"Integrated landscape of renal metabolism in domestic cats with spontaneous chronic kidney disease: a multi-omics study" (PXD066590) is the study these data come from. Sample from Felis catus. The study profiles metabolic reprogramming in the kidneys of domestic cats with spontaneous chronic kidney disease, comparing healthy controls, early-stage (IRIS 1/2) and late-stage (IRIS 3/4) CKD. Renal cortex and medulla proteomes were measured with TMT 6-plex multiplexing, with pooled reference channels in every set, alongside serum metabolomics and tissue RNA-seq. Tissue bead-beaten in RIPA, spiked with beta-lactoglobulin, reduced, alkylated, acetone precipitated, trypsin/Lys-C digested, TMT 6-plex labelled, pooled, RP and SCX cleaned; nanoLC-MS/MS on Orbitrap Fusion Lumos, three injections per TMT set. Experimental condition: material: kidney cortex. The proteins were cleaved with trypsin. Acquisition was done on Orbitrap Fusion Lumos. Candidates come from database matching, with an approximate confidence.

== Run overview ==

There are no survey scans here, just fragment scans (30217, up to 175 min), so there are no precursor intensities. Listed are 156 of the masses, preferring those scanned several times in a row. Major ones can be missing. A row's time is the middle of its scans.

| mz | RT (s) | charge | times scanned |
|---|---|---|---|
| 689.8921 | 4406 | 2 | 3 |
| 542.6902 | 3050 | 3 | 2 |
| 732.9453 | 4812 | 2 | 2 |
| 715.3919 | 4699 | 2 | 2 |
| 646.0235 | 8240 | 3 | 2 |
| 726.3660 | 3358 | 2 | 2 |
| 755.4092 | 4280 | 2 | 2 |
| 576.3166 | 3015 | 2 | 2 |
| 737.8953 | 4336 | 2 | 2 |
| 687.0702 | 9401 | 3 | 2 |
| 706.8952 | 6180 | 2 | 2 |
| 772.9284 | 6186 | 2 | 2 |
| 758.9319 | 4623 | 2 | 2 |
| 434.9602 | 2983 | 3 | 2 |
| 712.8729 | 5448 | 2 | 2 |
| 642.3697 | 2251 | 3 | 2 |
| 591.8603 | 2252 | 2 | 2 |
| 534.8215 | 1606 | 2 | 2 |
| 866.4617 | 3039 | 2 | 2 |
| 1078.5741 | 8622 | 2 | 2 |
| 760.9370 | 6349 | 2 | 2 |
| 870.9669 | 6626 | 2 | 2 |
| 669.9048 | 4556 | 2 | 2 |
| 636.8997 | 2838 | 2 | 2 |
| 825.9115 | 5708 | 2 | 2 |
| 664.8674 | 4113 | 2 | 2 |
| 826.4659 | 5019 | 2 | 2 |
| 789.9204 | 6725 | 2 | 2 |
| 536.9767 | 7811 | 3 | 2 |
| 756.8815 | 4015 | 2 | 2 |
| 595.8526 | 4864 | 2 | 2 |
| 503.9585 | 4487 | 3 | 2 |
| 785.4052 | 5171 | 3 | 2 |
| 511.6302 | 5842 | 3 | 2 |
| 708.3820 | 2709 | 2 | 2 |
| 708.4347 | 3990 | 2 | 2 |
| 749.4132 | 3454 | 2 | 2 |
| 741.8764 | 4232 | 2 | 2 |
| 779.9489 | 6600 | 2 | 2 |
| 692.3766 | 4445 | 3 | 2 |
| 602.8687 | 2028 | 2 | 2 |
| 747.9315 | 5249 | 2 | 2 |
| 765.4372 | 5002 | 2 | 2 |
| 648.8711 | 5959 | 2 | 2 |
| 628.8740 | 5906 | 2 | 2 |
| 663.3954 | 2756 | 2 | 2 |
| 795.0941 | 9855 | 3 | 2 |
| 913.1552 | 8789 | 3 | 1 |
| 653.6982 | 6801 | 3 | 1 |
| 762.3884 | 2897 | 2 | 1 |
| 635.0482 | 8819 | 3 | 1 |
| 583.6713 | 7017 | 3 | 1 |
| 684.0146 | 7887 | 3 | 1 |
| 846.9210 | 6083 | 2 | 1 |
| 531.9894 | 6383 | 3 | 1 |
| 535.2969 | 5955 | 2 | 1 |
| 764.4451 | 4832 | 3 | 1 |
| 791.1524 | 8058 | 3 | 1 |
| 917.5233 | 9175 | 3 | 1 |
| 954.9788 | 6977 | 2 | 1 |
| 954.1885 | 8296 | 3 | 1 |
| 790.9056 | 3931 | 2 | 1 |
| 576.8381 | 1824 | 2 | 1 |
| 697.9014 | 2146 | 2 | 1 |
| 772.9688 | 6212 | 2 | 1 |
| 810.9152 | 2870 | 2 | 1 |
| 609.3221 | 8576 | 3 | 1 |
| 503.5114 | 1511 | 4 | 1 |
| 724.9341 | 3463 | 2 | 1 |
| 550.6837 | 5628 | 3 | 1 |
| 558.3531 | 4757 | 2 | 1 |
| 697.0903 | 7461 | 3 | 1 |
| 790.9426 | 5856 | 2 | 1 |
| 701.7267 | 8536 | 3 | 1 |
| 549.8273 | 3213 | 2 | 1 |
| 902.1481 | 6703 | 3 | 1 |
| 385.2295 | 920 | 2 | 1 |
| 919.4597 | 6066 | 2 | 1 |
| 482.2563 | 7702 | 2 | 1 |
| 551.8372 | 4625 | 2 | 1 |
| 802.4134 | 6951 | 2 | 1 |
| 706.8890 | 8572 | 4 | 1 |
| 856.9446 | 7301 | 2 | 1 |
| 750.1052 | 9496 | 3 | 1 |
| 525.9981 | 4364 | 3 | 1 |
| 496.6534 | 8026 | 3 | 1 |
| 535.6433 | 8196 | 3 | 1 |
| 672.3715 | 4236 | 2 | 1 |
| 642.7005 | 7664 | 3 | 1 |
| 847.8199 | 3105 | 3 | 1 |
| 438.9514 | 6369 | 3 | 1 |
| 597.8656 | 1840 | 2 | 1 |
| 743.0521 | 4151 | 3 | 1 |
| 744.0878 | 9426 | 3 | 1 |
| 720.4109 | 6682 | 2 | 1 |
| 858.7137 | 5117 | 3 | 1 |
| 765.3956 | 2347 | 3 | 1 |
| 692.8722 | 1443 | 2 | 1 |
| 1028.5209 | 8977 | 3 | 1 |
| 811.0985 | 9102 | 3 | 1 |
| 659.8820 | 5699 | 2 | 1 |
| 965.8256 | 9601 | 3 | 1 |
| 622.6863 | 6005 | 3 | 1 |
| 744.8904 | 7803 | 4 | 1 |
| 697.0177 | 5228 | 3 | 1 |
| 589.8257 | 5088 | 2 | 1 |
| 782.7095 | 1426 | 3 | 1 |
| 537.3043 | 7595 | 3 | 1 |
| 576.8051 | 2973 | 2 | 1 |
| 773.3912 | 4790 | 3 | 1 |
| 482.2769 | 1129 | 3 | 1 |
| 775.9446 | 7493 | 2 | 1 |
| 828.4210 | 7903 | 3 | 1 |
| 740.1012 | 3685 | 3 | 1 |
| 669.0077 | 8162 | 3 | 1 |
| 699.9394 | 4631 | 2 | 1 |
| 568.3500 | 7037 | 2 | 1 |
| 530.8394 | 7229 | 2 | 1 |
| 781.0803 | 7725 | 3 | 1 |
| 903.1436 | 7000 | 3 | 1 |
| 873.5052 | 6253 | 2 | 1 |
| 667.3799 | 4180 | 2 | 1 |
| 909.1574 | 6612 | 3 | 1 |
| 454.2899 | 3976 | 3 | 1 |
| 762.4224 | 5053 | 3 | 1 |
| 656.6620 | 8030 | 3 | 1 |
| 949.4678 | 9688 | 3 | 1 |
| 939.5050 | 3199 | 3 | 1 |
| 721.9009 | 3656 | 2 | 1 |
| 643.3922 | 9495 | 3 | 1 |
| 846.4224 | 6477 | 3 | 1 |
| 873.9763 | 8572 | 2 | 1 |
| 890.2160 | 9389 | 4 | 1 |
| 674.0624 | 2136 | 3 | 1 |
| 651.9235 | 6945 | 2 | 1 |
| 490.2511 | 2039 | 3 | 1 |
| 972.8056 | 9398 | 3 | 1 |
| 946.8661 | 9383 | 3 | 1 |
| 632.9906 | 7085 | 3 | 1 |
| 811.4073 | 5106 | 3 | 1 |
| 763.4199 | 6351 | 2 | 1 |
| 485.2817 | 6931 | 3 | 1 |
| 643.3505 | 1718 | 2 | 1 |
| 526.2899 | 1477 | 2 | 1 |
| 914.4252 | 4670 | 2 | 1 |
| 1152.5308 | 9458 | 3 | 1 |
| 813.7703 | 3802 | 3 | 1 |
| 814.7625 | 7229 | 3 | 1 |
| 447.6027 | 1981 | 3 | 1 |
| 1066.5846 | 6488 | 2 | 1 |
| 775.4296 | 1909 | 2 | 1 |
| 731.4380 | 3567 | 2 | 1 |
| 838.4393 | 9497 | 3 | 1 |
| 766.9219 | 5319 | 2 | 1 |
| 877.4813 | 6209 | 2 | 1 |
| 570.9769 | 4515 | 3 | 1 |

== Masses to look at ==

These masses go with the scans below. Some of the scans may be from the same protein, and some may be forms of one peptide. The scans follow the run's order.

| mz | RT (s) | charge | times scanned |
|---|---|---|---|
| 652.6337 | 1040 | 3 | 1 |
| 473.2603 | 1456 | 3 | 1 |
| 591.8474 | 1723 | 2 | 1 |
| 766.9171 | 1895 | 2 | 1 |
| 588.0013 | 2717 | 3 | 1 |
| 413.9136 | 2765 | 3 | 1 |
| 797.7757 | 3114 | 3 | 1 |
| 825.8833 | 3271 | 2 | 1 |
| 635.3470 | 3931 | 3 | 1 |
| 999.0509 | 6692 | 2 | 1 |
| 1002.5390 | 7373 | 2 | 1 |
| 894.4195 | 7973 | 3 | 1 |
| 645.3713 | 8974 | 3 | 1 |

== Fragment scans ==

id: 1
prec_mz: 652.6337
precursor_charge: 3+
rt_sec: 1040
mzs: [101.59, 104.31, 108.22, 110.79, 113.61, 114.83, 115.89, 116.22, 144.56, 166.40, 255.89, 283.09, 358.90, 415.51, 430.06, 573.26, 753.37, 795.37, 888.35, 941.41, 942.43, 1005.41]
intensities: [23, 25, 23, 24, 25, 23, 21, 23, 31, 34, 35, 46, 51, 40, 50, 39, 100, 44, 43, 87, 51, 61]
Assignments: 573.26 -> y4; 1005.41 -> y8; 753.37 -> b4
Sequences that fit:
1. [TMT6plex]-HEEQPTPGYDM[Oxidation]HNR (0.60)
Source protein: Tight junction protein 1 (TJP1, A0ABI7WLL3), if the peptide is right

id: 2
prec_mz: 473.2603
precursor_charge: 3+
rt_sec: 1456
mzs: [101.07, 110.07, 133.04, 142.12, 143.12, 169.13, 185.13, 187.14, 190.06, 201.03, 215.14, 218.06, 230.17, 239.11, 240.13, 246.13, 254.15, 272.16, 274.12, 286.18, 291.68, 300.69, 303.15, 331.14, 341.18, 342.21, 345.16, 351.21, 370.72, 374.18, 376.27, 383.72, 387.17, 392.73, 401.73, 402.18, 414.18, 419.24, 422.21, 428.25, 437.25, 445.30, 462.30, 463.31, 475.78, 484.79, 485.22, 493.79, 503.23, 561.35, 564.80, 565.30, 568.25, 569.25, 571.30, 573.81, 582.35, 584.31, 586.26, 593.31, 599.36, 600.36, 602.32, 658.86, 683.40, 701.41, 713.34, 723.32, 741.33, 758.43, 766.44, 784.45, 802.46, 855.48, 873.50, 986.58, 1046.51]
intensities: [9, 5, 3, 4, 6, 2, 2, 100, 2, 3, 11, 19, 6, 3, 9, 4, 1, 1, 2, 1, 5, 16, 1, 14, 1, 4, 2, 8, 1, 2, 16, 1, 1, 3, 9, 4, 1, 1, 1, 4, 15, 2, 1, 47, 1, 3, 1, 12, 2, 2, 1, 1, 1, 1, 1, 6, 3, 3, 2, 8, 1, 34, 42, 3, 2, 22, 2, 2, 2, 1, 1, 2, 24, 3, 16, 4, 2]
Assignments: 376.27 -> y1 +K[TMT6plex]; 463.31 -> y2 +S; 600.36 -> y3 +H; 300.69 -> y3 2+; 701.41 -> y4 +T; 351.21 -> y4 2+; 802.46 -> y5 +T; 401.73 -> y5 2+; 873.50 -> y6 +A; 437.25 -> y6 2+; 986.58 -> y7 +L; 493.79 -> y7 2+; 573.81 -> y8 2+ +C[Carbamidomethyl]; 602.32 -> y9 2+ +G; 658.86 -> y10 2+ +L; 215.14 -> b2 +TL; 272.16 -> b3 +G; 445.30 -> y2-H2O; 582.35 -> y3-H2O; 291.68 -> y3-H2O 2+; 683.40 -> y4-H2O; 342.21 -> y4-H2O 2+; 784.45 -> y5-H2O; 392.73 -> y5-H2O 2+; 855.48 -> y6-H2O; 428.25 -> y6-H2O 2+; 484.79 -> y7-H2O 2+; 564.80 -> y8-H2O 2+; 565.30 -> y8-NH3 2+; 593.31 -> y9-H2O 2+; 254.15 -> b3-H2O; 414.18 -> b4-H2O; 187.14 -> a2; 185.13 -> int(LA); 190.06 -> int(GC[Carbamidomethyl]-CO); 218.06 -> int(GC[Carbamidomethyl]); 239.11 -> int(TH); 246.13 -> int(C[Carbamidomethyl]L-CO); 274.12 -> int(C[Carbamidomethyl]L); 286.18 -> int(LAT); 331.14 -> int(LGC[Carbamidomethyl]); 345.16 -> int(C[Carbamidomethyl]LA); 402.18 -> int(GC[Carbamidomethyl]LA); 110.07 -> H immonium; 133.04 -> C(cam) immonium; 230.17 -> cleaved tag
Sequences that fit:
1. TLGC[Carbamidomethyl]LATTHSK[TMT6plex] (0.99)
Source protein: 4-aminobutyrate aminotransferase, mitochondrial (ABAT, A0ABI7WQ92)

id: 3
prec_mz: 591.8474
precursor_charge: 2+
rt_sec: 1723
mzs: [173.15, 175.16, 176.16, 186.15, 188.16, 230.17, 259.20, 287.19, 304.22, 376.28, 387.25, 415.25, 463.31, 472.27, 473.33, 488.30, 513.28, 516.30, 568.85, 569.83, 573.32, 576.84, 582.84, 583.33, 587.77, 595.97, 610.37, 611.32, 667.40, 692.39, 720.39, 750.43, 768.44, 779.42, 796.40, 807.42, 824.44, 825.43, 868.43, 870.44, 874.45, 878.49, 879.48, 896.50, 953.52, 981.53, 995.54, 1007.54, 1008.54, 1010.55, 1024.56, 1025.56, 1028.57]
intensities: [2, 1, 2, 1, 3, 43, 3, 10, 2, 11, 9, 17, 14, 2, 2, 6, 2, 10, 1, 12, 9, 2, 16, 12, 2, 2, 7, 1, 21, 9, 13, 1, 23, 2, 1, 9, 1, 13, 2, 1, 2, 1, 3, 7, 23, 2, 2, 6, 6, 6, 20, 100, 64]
Assignments: 376.28 -> y1 +K[TMT6plex]; 463.31 -> y2 +S; 610.37 -> y3 +F; 667.40 -> y4 +G; 768.44 -> y5 +T; 896.50 -> y6 +Q; 287.19 -> b1 +[TMT6plex]-G; 415.25 -> b2 +Q; 516.30 -> b3 +T; 573.32 -> b4 +G; 720.39 -> b5 +F; 807.42 -> b6 +S; 750.43 -> y5-H2O; 878.49 -> y6-H2O; 879.48 -> y6-NH3; 259.20 -> a1; 387.25 -> a2; 488.30 -> a3; 692.39 -> a5; 779.42 -> a6; 582.84 -> p-H2O 2+; 583.33 -> p-NH3 2+; 230.17 -> cleaved tag
Sequences that fit:
1. [TMT6plex]-GQTGFSK[TMT6plex] (0.99)
Source protein: 4-aminobutyrate aminotransferase, mitochondrial (ABAT, A0ABI7WQ92)

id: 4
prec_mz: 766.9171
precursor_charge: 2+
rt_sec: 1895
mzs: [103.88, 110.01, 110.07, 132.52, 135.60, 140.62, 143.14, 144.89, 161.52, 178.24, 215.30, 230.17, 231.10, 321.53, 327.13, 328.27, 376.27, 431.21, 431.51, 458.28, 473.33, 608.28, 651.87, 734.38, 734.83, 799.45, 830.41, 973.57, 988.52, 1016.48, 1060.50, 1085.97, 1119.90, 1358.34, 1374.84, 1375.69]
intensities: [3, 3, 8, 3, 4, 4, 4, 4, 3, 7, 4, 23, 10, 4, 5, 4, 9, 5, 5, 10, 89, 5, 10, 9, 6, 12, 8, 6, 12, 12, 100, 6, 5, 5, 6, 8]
Assignments: 376.27 -> y1 +K[TMT6plex]; 473.33 -> y2 +P; 799.45 -> y5 +PND; 651.87 -> y9 2+; 231.10 -> b2 +TE; 431.21 -> b4 +IS; 734.38 -> b6 +FR; 1060.50 -> b9 +PND; 327.13 -> int(PND); 230.17 -> cleaved tag
Sequences that fit:
1. TEISFRPNDPK[TMT6plex] (0.99)
Source protein: Sodium/potassium-transporting ATPase subunit beta (ATP1B1, A0ABI7W9M3)

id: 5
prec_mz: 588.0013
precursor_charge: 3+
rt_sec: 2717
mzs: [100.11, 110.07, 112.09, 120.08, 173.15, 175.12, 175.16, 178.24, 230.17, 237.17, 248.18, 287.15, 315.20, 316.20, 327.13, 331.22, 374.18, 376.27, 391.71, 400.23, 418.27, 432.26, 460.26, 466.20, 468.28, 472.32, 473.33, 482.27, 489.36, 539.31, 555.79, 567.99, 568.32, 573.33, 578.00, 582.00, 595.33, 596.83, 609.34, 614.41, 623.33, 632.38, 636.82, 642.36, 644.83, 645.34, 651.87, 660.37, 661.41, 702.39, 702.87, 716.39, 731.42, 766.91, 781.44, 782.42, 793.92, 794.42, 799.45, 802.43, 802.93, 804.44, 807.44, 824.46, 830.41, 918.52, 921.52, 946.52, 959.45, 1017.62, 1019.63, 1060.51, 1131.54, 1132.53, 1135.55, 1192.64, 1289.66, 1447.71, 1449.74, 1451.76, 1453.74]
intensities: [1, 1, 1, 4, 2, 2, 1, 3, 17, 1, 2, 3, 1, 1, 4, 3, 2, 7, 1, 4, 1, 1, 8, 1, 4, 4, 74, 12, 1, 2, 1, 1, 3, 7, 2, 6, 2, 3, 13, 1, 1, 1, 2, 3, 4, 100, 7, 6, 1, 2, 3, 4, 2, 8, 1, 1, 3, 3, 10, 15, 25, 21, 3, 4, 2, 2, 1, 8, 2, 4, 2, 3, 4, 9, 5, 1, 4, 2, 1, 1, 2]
Relative to scan 4, the neutral mass is about 229.16 Da heavier. Shared peaks include scan 4's y1, y2, y5 and y9 2+. Shifted by that mass: scan 4's b2 to 460.26, b4 to 660.37, b9 to 1289.66.
Assignments: 376.27 -> y1 +K[TMT6plex]; 473.33 -> y2 +P; 237.17 -> y2 2+; 702.39 -> y4 +ND; 799.45 -> y5 +P; 400.23 -> y5 2+; 595.33 -> y8 2+ +SFR; 651.87 -> y9 2+ +I; 716.39 -> y10 2+ +E; 331.22 -> b1 +[TMT6plex]-T; 460.26 -> b2 +E; 660.37 -> b4 +IS; 807.44 -> b5 +F; 482.27 -> b6 2+ +R; 1289.66 -> b9 +PND; 645.34 -> b9 2+; 781.44 -> y5-H2O; 782.42 -> y5-NH3; 391.71 -> y5-NH3 2+; 642.36 -> b4-H2O; 946.52 -> b6-NH3; 636.82 -> b9-NH3 2+; 432.26 -> a2; 632.38 -> a4; 582.00 -> p-H2O 3+; 327.13 -> int(PND); 112.09 -> R-NH3 immonium; 120.08 -> F immonium; 230.17 -> cleaved tag
Sequences that fit:
1. [TMT6plex]-TEISFRPNDPK[TMT6plex] (0.99)
Source protein: Sodium/potassium-transporting ATPase subunit beta (ATP1B1, A0ABI7W9M3)

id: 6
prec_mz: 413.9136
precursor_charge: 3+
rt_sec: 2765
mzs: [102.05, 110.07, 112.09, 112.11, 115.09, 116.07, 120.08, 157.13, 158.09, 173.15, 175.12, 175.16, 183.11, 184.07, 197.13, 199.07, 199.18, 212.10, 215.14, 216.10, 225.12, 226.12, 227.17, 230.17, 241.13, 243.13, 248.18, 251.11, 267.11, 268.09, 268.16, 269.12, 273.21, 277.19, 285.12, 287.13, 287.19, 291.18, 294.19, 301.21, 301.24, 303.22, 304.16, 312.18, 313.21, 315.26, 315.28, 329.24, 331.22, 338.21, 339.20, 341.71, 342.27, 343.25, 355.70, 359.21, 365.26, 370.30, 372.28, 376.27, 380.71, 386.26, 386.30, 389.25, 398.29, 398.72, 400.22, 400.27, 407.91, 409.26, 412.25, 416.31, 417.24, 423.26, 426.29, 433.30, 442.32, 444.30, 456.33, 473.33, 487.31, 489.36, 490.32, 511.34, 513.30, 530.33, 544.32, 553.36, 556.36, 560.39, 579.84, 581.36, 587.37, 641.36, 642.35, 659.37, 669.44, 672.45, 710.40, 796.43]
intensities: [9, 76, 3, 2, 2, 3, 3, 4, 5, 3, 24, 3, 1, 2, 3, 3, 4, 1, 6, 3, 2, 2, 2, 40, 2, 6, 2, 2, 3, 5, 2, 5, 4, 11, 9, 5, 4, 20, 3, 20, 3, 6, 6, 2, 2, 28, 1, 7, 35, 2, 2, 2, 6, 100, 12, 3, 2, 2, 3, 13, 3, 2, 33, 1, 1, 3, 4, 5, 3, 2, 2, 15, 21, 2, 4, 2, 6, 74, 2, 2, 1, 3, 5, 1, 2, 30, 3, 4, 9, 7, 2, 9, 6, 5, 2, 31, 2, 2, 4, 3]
Assignments: 175.12 -> y1 +R; 304.16 -> y2 +E; 417.24 -> y3 +L; 530.33 -> y4 +L; 659.37 -> y5 +E; 796.43 -> y6 +H; 398.72 -> y6 2+; 331.22 -> b1 +[TMT6plex]-T; 444.30 -> b2 +L; 581.36 -> b3 +H; 291.18 -> b3 2+; 710.40 -> b4 +E; 355.70 -> b4 2+; 412.25 -> b5 2+ +L; 158.09 -> y1-NH3; 287.13 -> y2-NH3; 400.22 -> y3-NH3; 513.30 -> y4-NH3; 641.36 -> y5-H2O; 426.29 -> b2-H2O; 303.22 -> a1; 416.31 -> a2; 553.36 -> a3; 407.91 -> p-H2O 3+; 199.18 -> int(LL-CO); 215.14 -> int(EL-CO); 225.12 -> int(EL-H2O); 227.17 -> int(LL); 243.13 -> int(EL); 267.11 -> int(HE); 102.05 -> E immonium; 110.07 -> H immonium; 112.09 -> R-NH3 immonium; 230.17 -> cleaved tag
Sequences that fit:
1. [TMT6plex]-TLHELLER (0.99)
Source protein: SAM and SH3 domain containing 3 (SASH3, A0ABI7W1P8)

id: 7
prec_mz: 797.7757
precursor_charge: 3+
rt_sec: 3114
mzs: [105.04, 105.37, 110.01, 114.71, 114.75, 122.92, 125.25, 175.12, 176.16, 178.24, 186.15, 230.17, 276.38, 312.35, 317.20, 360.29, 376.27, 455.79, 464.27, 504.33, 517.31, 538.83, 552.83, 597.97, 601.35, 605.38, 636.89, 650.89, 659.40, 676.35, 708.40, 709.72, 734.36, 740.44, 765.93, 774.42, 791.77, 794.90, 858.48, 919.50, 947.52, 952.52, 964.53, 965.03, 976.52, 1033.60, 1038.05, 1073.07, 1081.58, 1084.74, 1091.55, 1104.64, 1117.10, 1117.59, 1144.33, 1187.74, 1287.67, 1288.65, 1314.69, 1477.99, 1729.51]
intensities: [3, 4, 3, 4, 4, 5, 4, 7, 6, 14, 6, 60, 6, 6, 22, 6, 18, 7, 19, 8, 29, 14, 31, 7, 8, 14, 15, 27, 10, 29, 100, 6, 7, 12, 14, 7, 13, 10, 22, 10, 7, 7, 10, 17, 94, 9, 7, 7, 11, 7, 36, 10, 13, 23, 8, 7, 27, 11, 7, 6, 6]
Assignments: 376.27 -> y1 +K[TMT6plex]; 504.33 -> y2 +Q; 605.38 -> y3 +T; 919.50 -> y6 +GEQ; 976.52 -> y7 +G; 1091.55 -> y8 +N[Deamidated]; 1287.67 -> y10 +PV; 858.48 -> y12 2+ +K[TMT6plex]A; 964.53 -> y14 2+ +PD; 1038.05 -> y15 2+ +F; 317.20 -> b1 +[TMT6plex]-S; 464.27 -> b2 +F; 676.35 -> b4 +PD; 1033.60 -> b5 +K[TMT6plex]; 517.31 -> b5 2+; 1104.64 -> b6 +A; 552.83 -> b6 2+; 601.35 -> b7 2+ +P; 650.89 -> b8 2+ +V; 708.40 -> b9 2+ +N[Deamidated]; 791.77 -> p-H2O 3+; 230.17 -> cleaved tag; 965.03 -> y14 2+ iso1
Sequences that fit:
1. [TMT6plex]-SFPDK[TMT6plex]APVN[Deamidated]GGEQTQK[TMT6plex] (0.99)
Source protein: Tight junction protein 1 (TJP1, A0ABI7WLL3)

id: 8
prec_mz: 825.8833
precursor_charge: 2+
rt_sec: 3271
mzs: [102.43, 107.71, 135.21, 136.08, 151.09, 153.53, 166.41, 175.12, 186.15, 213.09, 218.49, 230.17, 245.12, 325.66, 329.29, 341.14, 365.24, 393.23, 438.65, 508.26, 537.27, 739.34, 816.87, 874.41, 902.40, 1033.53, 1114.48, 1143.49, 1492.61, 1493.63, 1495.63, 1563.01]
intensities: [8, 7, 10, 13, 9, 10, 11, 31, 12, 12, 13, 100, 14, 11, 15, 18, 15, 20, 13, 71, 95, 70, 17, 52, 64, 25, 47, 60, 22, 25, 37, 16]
Assignments: 175.12 -> y1 +R; 537.27 -> y4 +QFS; 1143.49 -> y10; 393.23 -> b1 +[TMT6plex]-Y; 508.26 -> b2 +D; 739.34 -> b5 +SSG; 902.40 -> b6 +Y; 1114.48 -> b8 +PD; 245.12 -> y2-NH3; 365.24 -> a1; 874.41 -> a6; 816.87 -> p-H2O 2+; 213.09 -> int(PD); 341.14 -> int(PDQ); 136.08 -> Y immonium; 230.17 -> cleaved tag
Sequences that fit:
1. [TMT6plex]-YDSSGYPDQFSR (0.99)
Source protein: Tight junction protein 1 (TJP1, A0ABI7WLL3)

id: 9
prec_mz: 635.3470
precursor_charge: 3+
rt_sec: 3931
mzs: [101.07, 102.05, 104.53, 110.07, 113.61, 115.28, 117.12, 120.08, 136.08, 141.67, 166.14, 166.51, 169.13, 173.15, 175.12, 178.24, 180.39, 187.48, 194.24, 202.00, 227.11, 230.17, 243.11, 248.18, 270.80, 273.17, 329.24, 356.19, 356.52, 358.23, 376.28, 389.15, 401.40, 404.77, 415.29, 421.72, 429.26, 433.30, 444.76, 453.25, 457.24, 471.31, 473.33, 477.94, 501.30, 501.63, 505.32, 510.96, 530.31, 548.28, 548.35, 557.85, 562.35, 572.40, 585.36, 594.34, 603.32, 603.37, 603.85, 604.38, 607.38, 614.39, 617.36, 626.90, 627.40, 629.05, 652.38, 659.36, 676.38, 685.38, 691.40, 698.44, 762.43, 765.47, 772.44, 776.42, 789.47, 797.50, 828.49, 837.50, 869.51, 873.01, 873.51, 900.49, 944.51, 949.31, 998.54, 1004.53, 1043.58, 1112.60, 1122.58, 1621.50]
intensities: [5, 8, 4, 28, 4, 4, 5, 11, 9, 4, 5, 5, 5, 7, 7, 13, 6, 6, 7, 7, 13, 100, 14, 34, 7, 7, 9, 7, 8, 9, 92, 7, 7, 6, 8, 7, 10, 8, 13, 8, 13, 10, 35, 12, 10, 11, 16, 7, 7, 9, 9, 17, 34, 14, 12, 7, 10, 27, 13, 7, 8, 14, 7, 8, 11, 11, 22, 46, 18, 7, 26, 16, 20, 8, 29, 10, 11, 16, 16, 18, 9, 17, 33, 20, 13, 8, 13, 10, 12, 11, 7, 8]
Assignments: 376.28 -> y1 +K[TMT6plex]; 562.35 -> y2 +W; 691.40 -> y3 +E; 762.43 -> y4 +A; 1004.53 -> y6 +NQ; 358.23 -> b1 +[TMT6plex]-Q; 429.26 -> b2 +A; 530.31 -> b3 +T; 659.36 -> b4 +E; 772.44 -> b5 +L; 900.49 -> b6 +Q; 273.17 -> y2-NH3 2+; 356.19 -> int(LQN); 101.07 -> Q immonium; 102.05 -> E immonium; 230.17 -> cleaved tag
Sequences that fit:
1. [TMT6plex]-QATELQNQAEWK[TMT6plex] (0.99)
Source protein: WD repeat-containing protein 91 (WDR91, A0ABI7WWP8)

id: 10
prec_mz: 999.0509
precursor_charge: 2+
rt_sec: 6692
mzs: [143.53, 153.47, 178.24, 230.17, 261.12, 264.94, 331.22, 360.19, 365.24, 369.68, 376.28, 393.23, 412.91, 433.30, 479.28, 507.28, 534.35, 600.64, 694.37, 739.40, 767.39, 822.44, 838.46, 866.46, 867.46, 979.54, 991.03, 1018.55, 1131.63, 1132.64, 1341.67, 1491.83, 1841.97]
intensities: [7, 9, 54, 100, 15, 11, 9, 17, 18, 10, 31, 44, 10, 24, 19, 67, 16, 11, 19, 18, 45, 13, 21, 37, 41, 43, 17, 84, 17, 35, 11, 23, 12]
Assignments: 376.28 -> y1 +K[TMT6plex]; 433.30 -> y2 +G; 534.35 -> y3 +T; 694.37 -> y4 +C[Carbamidomethyl]; 1018.55 -> y7 +PVQ; 1131.63 -> y8 +L; 393.23 -> b1 +[TMT6plex]-Y; 507.28 -> b2 +N; 767.39 -> b4 +PY; 866.46 -> b5 +V; 979.54 -> b6 +L; 365.24 -> a1; 479.28 -> a2; 739.40 -> a4; 838.46 -> a5; 261.12 -> int(PY); 360.19 -> int(PYV); 230.17 -> cleaved tag
Sequences that fit:
1. [TMT6plex]-YNPYVLPVQC[Carbamidomethyl]TGK[TMT6plex] (0.99)
Source protein: Sodium/potassium-transporting ATPase subunit beta (ATP1B1, A0ABI7W9M3)

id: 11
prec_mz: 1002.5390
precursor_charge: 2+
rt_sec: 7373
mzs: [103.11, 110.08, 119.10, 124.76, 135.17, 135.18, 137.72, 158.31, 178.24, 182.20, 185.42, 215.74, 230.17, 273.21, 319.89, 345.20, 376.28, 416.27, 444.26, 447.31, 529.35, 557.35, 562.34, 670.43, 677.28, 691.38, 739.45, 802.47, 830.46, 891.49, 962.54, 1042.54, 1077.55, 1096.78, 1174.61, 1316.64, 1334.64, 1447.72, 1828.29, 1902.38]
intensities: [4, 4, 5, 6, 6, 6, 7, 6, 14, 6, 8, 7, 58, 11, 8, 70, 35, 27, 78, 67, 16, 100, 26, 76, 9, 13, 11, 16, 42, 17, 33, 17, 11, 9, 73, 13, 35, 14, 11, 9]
Assignments: 376.28 -> y1 +K[TMT6plex]; 447.31 -> y2 +A; 562.34 -> y3 +D; 691.38 -> y4 +E; 891.49 -> y6 +SL; 962.54 -> y7 +A; 1077.55 -> y8 +D; 1174.61 -> y9 +P; 1334.64 -> y10 +C[Carbamidomethyl]; 1447.72 -> y11 +I; 345.20 -> b1 +[TMT6plex]-D; 444.26 -> b2 +V; 557.35 -> b3 +L; 670.43 -> b4 +I; 830.46 -> b5 +C[Carbamidomethyl]; 1042.54 -> b7 +PD; 1316.64 -> y10-H2O; 416.27 -> a2; 529.35 -> a3; 802.47 -> a5; 230.17 -> cleaved tag
Sequences that fit:
1. [TMT6plex]-DVLIC[Carbamidomethyl]PDASLEDAK[TMT6plex] (0.99)
Source protein: DJ-1/PfpI domain-containing protein (PARK7, A0ABI7ZWL6)

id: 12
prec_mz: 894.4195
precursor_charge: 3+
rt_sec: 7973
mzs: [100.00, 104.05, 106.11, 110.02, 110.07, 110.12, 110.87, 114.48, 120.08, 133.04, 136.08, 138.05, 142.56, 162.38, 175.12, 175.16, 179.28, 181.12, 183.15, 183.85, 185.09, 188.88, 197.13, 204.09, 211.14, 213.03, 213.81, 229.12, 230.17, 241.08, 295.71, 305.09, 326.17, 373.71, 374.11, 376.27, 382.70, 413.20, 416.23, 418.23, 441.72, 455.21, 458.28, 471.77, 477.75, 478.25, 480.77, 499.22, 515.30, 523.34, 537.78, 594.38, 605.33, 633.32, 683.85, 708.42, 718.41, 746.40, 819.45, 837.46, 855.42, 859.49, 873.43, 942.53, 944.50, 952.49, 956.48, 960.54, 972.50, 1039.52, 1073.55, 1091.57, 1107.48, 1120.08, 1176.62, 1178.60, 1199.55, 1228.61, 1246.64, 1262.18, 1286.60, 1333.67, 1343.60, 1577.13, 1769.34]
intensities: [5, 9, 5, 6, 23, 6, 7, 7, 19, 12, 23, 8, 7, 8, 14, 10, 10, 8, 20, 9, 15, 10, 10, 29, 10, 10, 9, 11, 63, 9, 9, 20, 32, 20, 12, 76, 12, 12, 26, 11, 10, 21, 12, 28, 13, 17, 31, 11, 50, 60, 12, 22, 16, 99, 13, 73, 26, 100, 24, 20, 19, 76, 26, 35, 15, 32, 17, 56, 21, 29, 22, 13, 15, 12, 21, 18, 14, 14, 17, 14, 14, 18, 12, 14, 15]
Assignments: 376.27 -> y1 +K[TMT6plex]; 523.34 -> y2 +F; 594.38 -> y3 +A; 708.42 -> y4 +N; 837.46 -> y5 +E; 952.49 -> y6 +N[Deamidated]; 1039.52 -> y7 +S; 1199.55 -> y8 +C[Carbamidomethyl]; 1343.60 -> y10 +GS; 418.23 -> b2 +[TMT6plex]-GM; 633.32 -> b4 +SQ; 746.40 -> b5 +L; 859.49 -> b6 +I; 960.54 -> b7 +T; 1091.57 -> b8 +M; 1178.60 -> b9 +S; 819.45 -> y5-H2O; 942.53 -> b7-H2O; 605.33 -> a4; 718.41 -> a5; 305.09 -> int(SC[Carbamidomethyl]G); 104.05 -> M immonium; 120.08 -> F immonium; 133.04 -> C(cam) immonium; 230.17 -> cleaved tag
Sequences that fit:
1. [TMT6plex]-GMSQLITMSC[Carbamidomethyl]GSC[Carbamidomethyl]SN[Deamidated]ENAFK[TMT6plex] (0.99)
Source protein: 4-aminobutyrate aminotransferase, mitochondrial (ABAT, A0ABI7WQ92)

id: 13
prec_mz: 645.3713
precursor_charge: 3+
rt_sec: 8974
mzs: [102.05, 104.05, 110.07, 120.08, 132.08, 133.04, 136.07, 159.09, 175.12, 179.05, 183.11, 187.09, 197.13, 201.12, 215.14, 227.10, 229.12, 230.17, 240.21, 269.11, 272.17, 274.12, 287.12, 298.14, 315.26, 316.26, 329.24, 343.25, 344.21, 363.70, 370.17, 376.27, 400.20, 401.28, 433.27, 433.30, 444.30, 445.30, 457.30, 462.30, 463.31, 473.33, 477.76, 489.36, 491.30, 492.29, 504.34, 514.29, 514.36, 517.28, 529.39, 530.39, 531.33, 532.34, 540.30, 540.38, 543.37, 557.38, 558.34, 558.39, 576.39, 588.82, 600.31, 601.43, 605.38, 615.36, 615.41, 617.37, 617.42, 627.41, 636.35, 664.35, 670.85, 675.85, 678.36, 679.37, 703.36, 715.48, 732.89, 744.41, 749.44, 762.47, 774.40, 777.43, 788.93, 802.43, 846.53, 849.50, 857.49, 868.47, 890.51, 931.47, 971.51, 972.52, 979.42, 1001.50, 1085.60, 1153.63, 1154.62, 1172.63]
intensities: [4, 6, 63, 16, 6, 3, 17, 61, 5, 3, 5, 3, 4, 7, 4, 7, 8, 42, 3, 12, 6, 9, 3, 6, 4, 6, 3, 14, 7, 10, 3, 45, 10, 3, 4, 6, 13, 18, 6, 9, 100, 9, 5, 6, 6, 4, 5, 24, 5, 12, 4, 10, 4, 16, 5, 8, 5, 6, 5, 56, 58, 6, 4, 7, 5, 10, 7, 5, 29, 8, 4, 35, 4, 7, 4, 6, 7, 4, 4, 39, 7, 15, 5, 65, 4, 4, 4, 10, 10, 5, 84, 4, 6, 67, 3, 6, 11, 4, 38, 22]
Assignments: 376.27 -> y1 +K[TMT6plex]; 463.31 -> y2 +S; 576.39 -> y3 +I; 762.47 -> y4 +W; 849.50 -> y5 +S; 344.21 -> b1 +[TMT6plex]-N; 457.30 -> b2 +L; 615.36 -> b4 +GT; 744.41 -> b5 +E; 857.49 -> b6 +L; 972.52 -> b7 +D; 1085.60 -> b8 +L; 1172.63 -> b9 +S; 1154.62 -> b9-H2O; 183.11 -> int(LS-H2O); 201.12 -> int(LS); 229.12 -> int(LD); 274.12 -> int(SW); 102.05 -> E immonium; 159.09 -> W immonium; 230.17 -> cleaved tag
Sequences that fit:
1. [TMT6plex]-NLGTELDLSWISK[TMT6plex] (0.98)
Source protein: deoxyribose-phosphate aldolase (DERA, A0ABI7Z4I7)

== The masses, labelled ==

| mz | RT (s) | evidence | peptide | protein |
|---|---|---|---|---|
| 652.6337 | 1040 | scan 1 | [TMT6plex]-HEEQPTPGYDM[Oxidation]HNR (uncertain) | TJP1, if the peptide is right |
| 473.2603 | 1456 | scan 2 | TLGC[Carbamidomethyl]LATTHSK[TMT6plex] | ABAT |
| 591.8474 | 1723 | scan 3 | [TMT6plex]-GQTGFSK[TMT6plex] | ABAT |
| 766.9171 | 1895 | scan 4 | TEISFRPNDPK[TMT6plex] | ATP1B1 |
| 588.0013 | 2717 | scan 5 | [TMT6plex]-TEISFRPNDPK[TMT6plex] | ATP1B1 |
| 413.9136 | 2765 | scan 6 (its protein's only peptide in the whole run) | [TMT6plex]-TLHELLER | SASH3 (rests on one peptide) |
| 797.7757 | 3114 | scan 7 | [TMT6plex]-SFPDK[TMT6plex]APVN[Deamidated]GGEQTQK[TMT6plex] | TJP1 |
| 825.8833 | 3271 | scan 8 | [TMT6plex]-YDSSGYPDQFSR | TJP1 |
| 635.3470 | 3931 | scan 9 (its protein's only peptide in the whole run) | [TMT6plex]-QATELQNQAEWK[TMT6plex] | WDR91 (rests on one peptide) |
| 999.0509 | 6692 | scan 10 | [TMT6plex]-YNPYVLPVQC[Carbamidomethyl]TGK[TMT6plex] | ATP1B1 |
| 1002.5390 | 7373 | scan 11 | [TMT6plex]-DVLIC[Carbamidomethyl]PDASLEDAK[TMT6plex] | PARK7 |
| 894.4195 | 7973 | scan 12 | [TMT6plex]-GMSQLITMSC[Carbamidomethyl]GSC[Carbamidomethyl]SN[Deamidated]ENAFK[TMT6plex] | ABAT |
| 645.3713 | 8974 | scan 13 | [TMT6plex]-NLGTELDLSWISK[TMT6plex] | DERA |

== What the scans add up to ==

- Scans 2, 3 and 12: 3 peptides of 4-aminobutyrate aminotransferase, mitochondrial (ABAT, A0ABI7WQ92). These scans cover residues 154-173, 185-191 and 221-231 of its 500 residues.
- Scans 4, 5 and 10: 2 peptides of Sodium/potassium-transporting ATPase subunit beta (ATP1B1, A0ABI7W9M3). These scans cover residues 86-96 and 204-216 of its 303 residues.
- Scans 7 and 8: 2 peptides of Tight junction protein 1 (TJP1, A0ABI7WLL3). These scans cover residues 1287-1298 and 1743-1758 of its 1994 residues. Scan 1 may belong here too.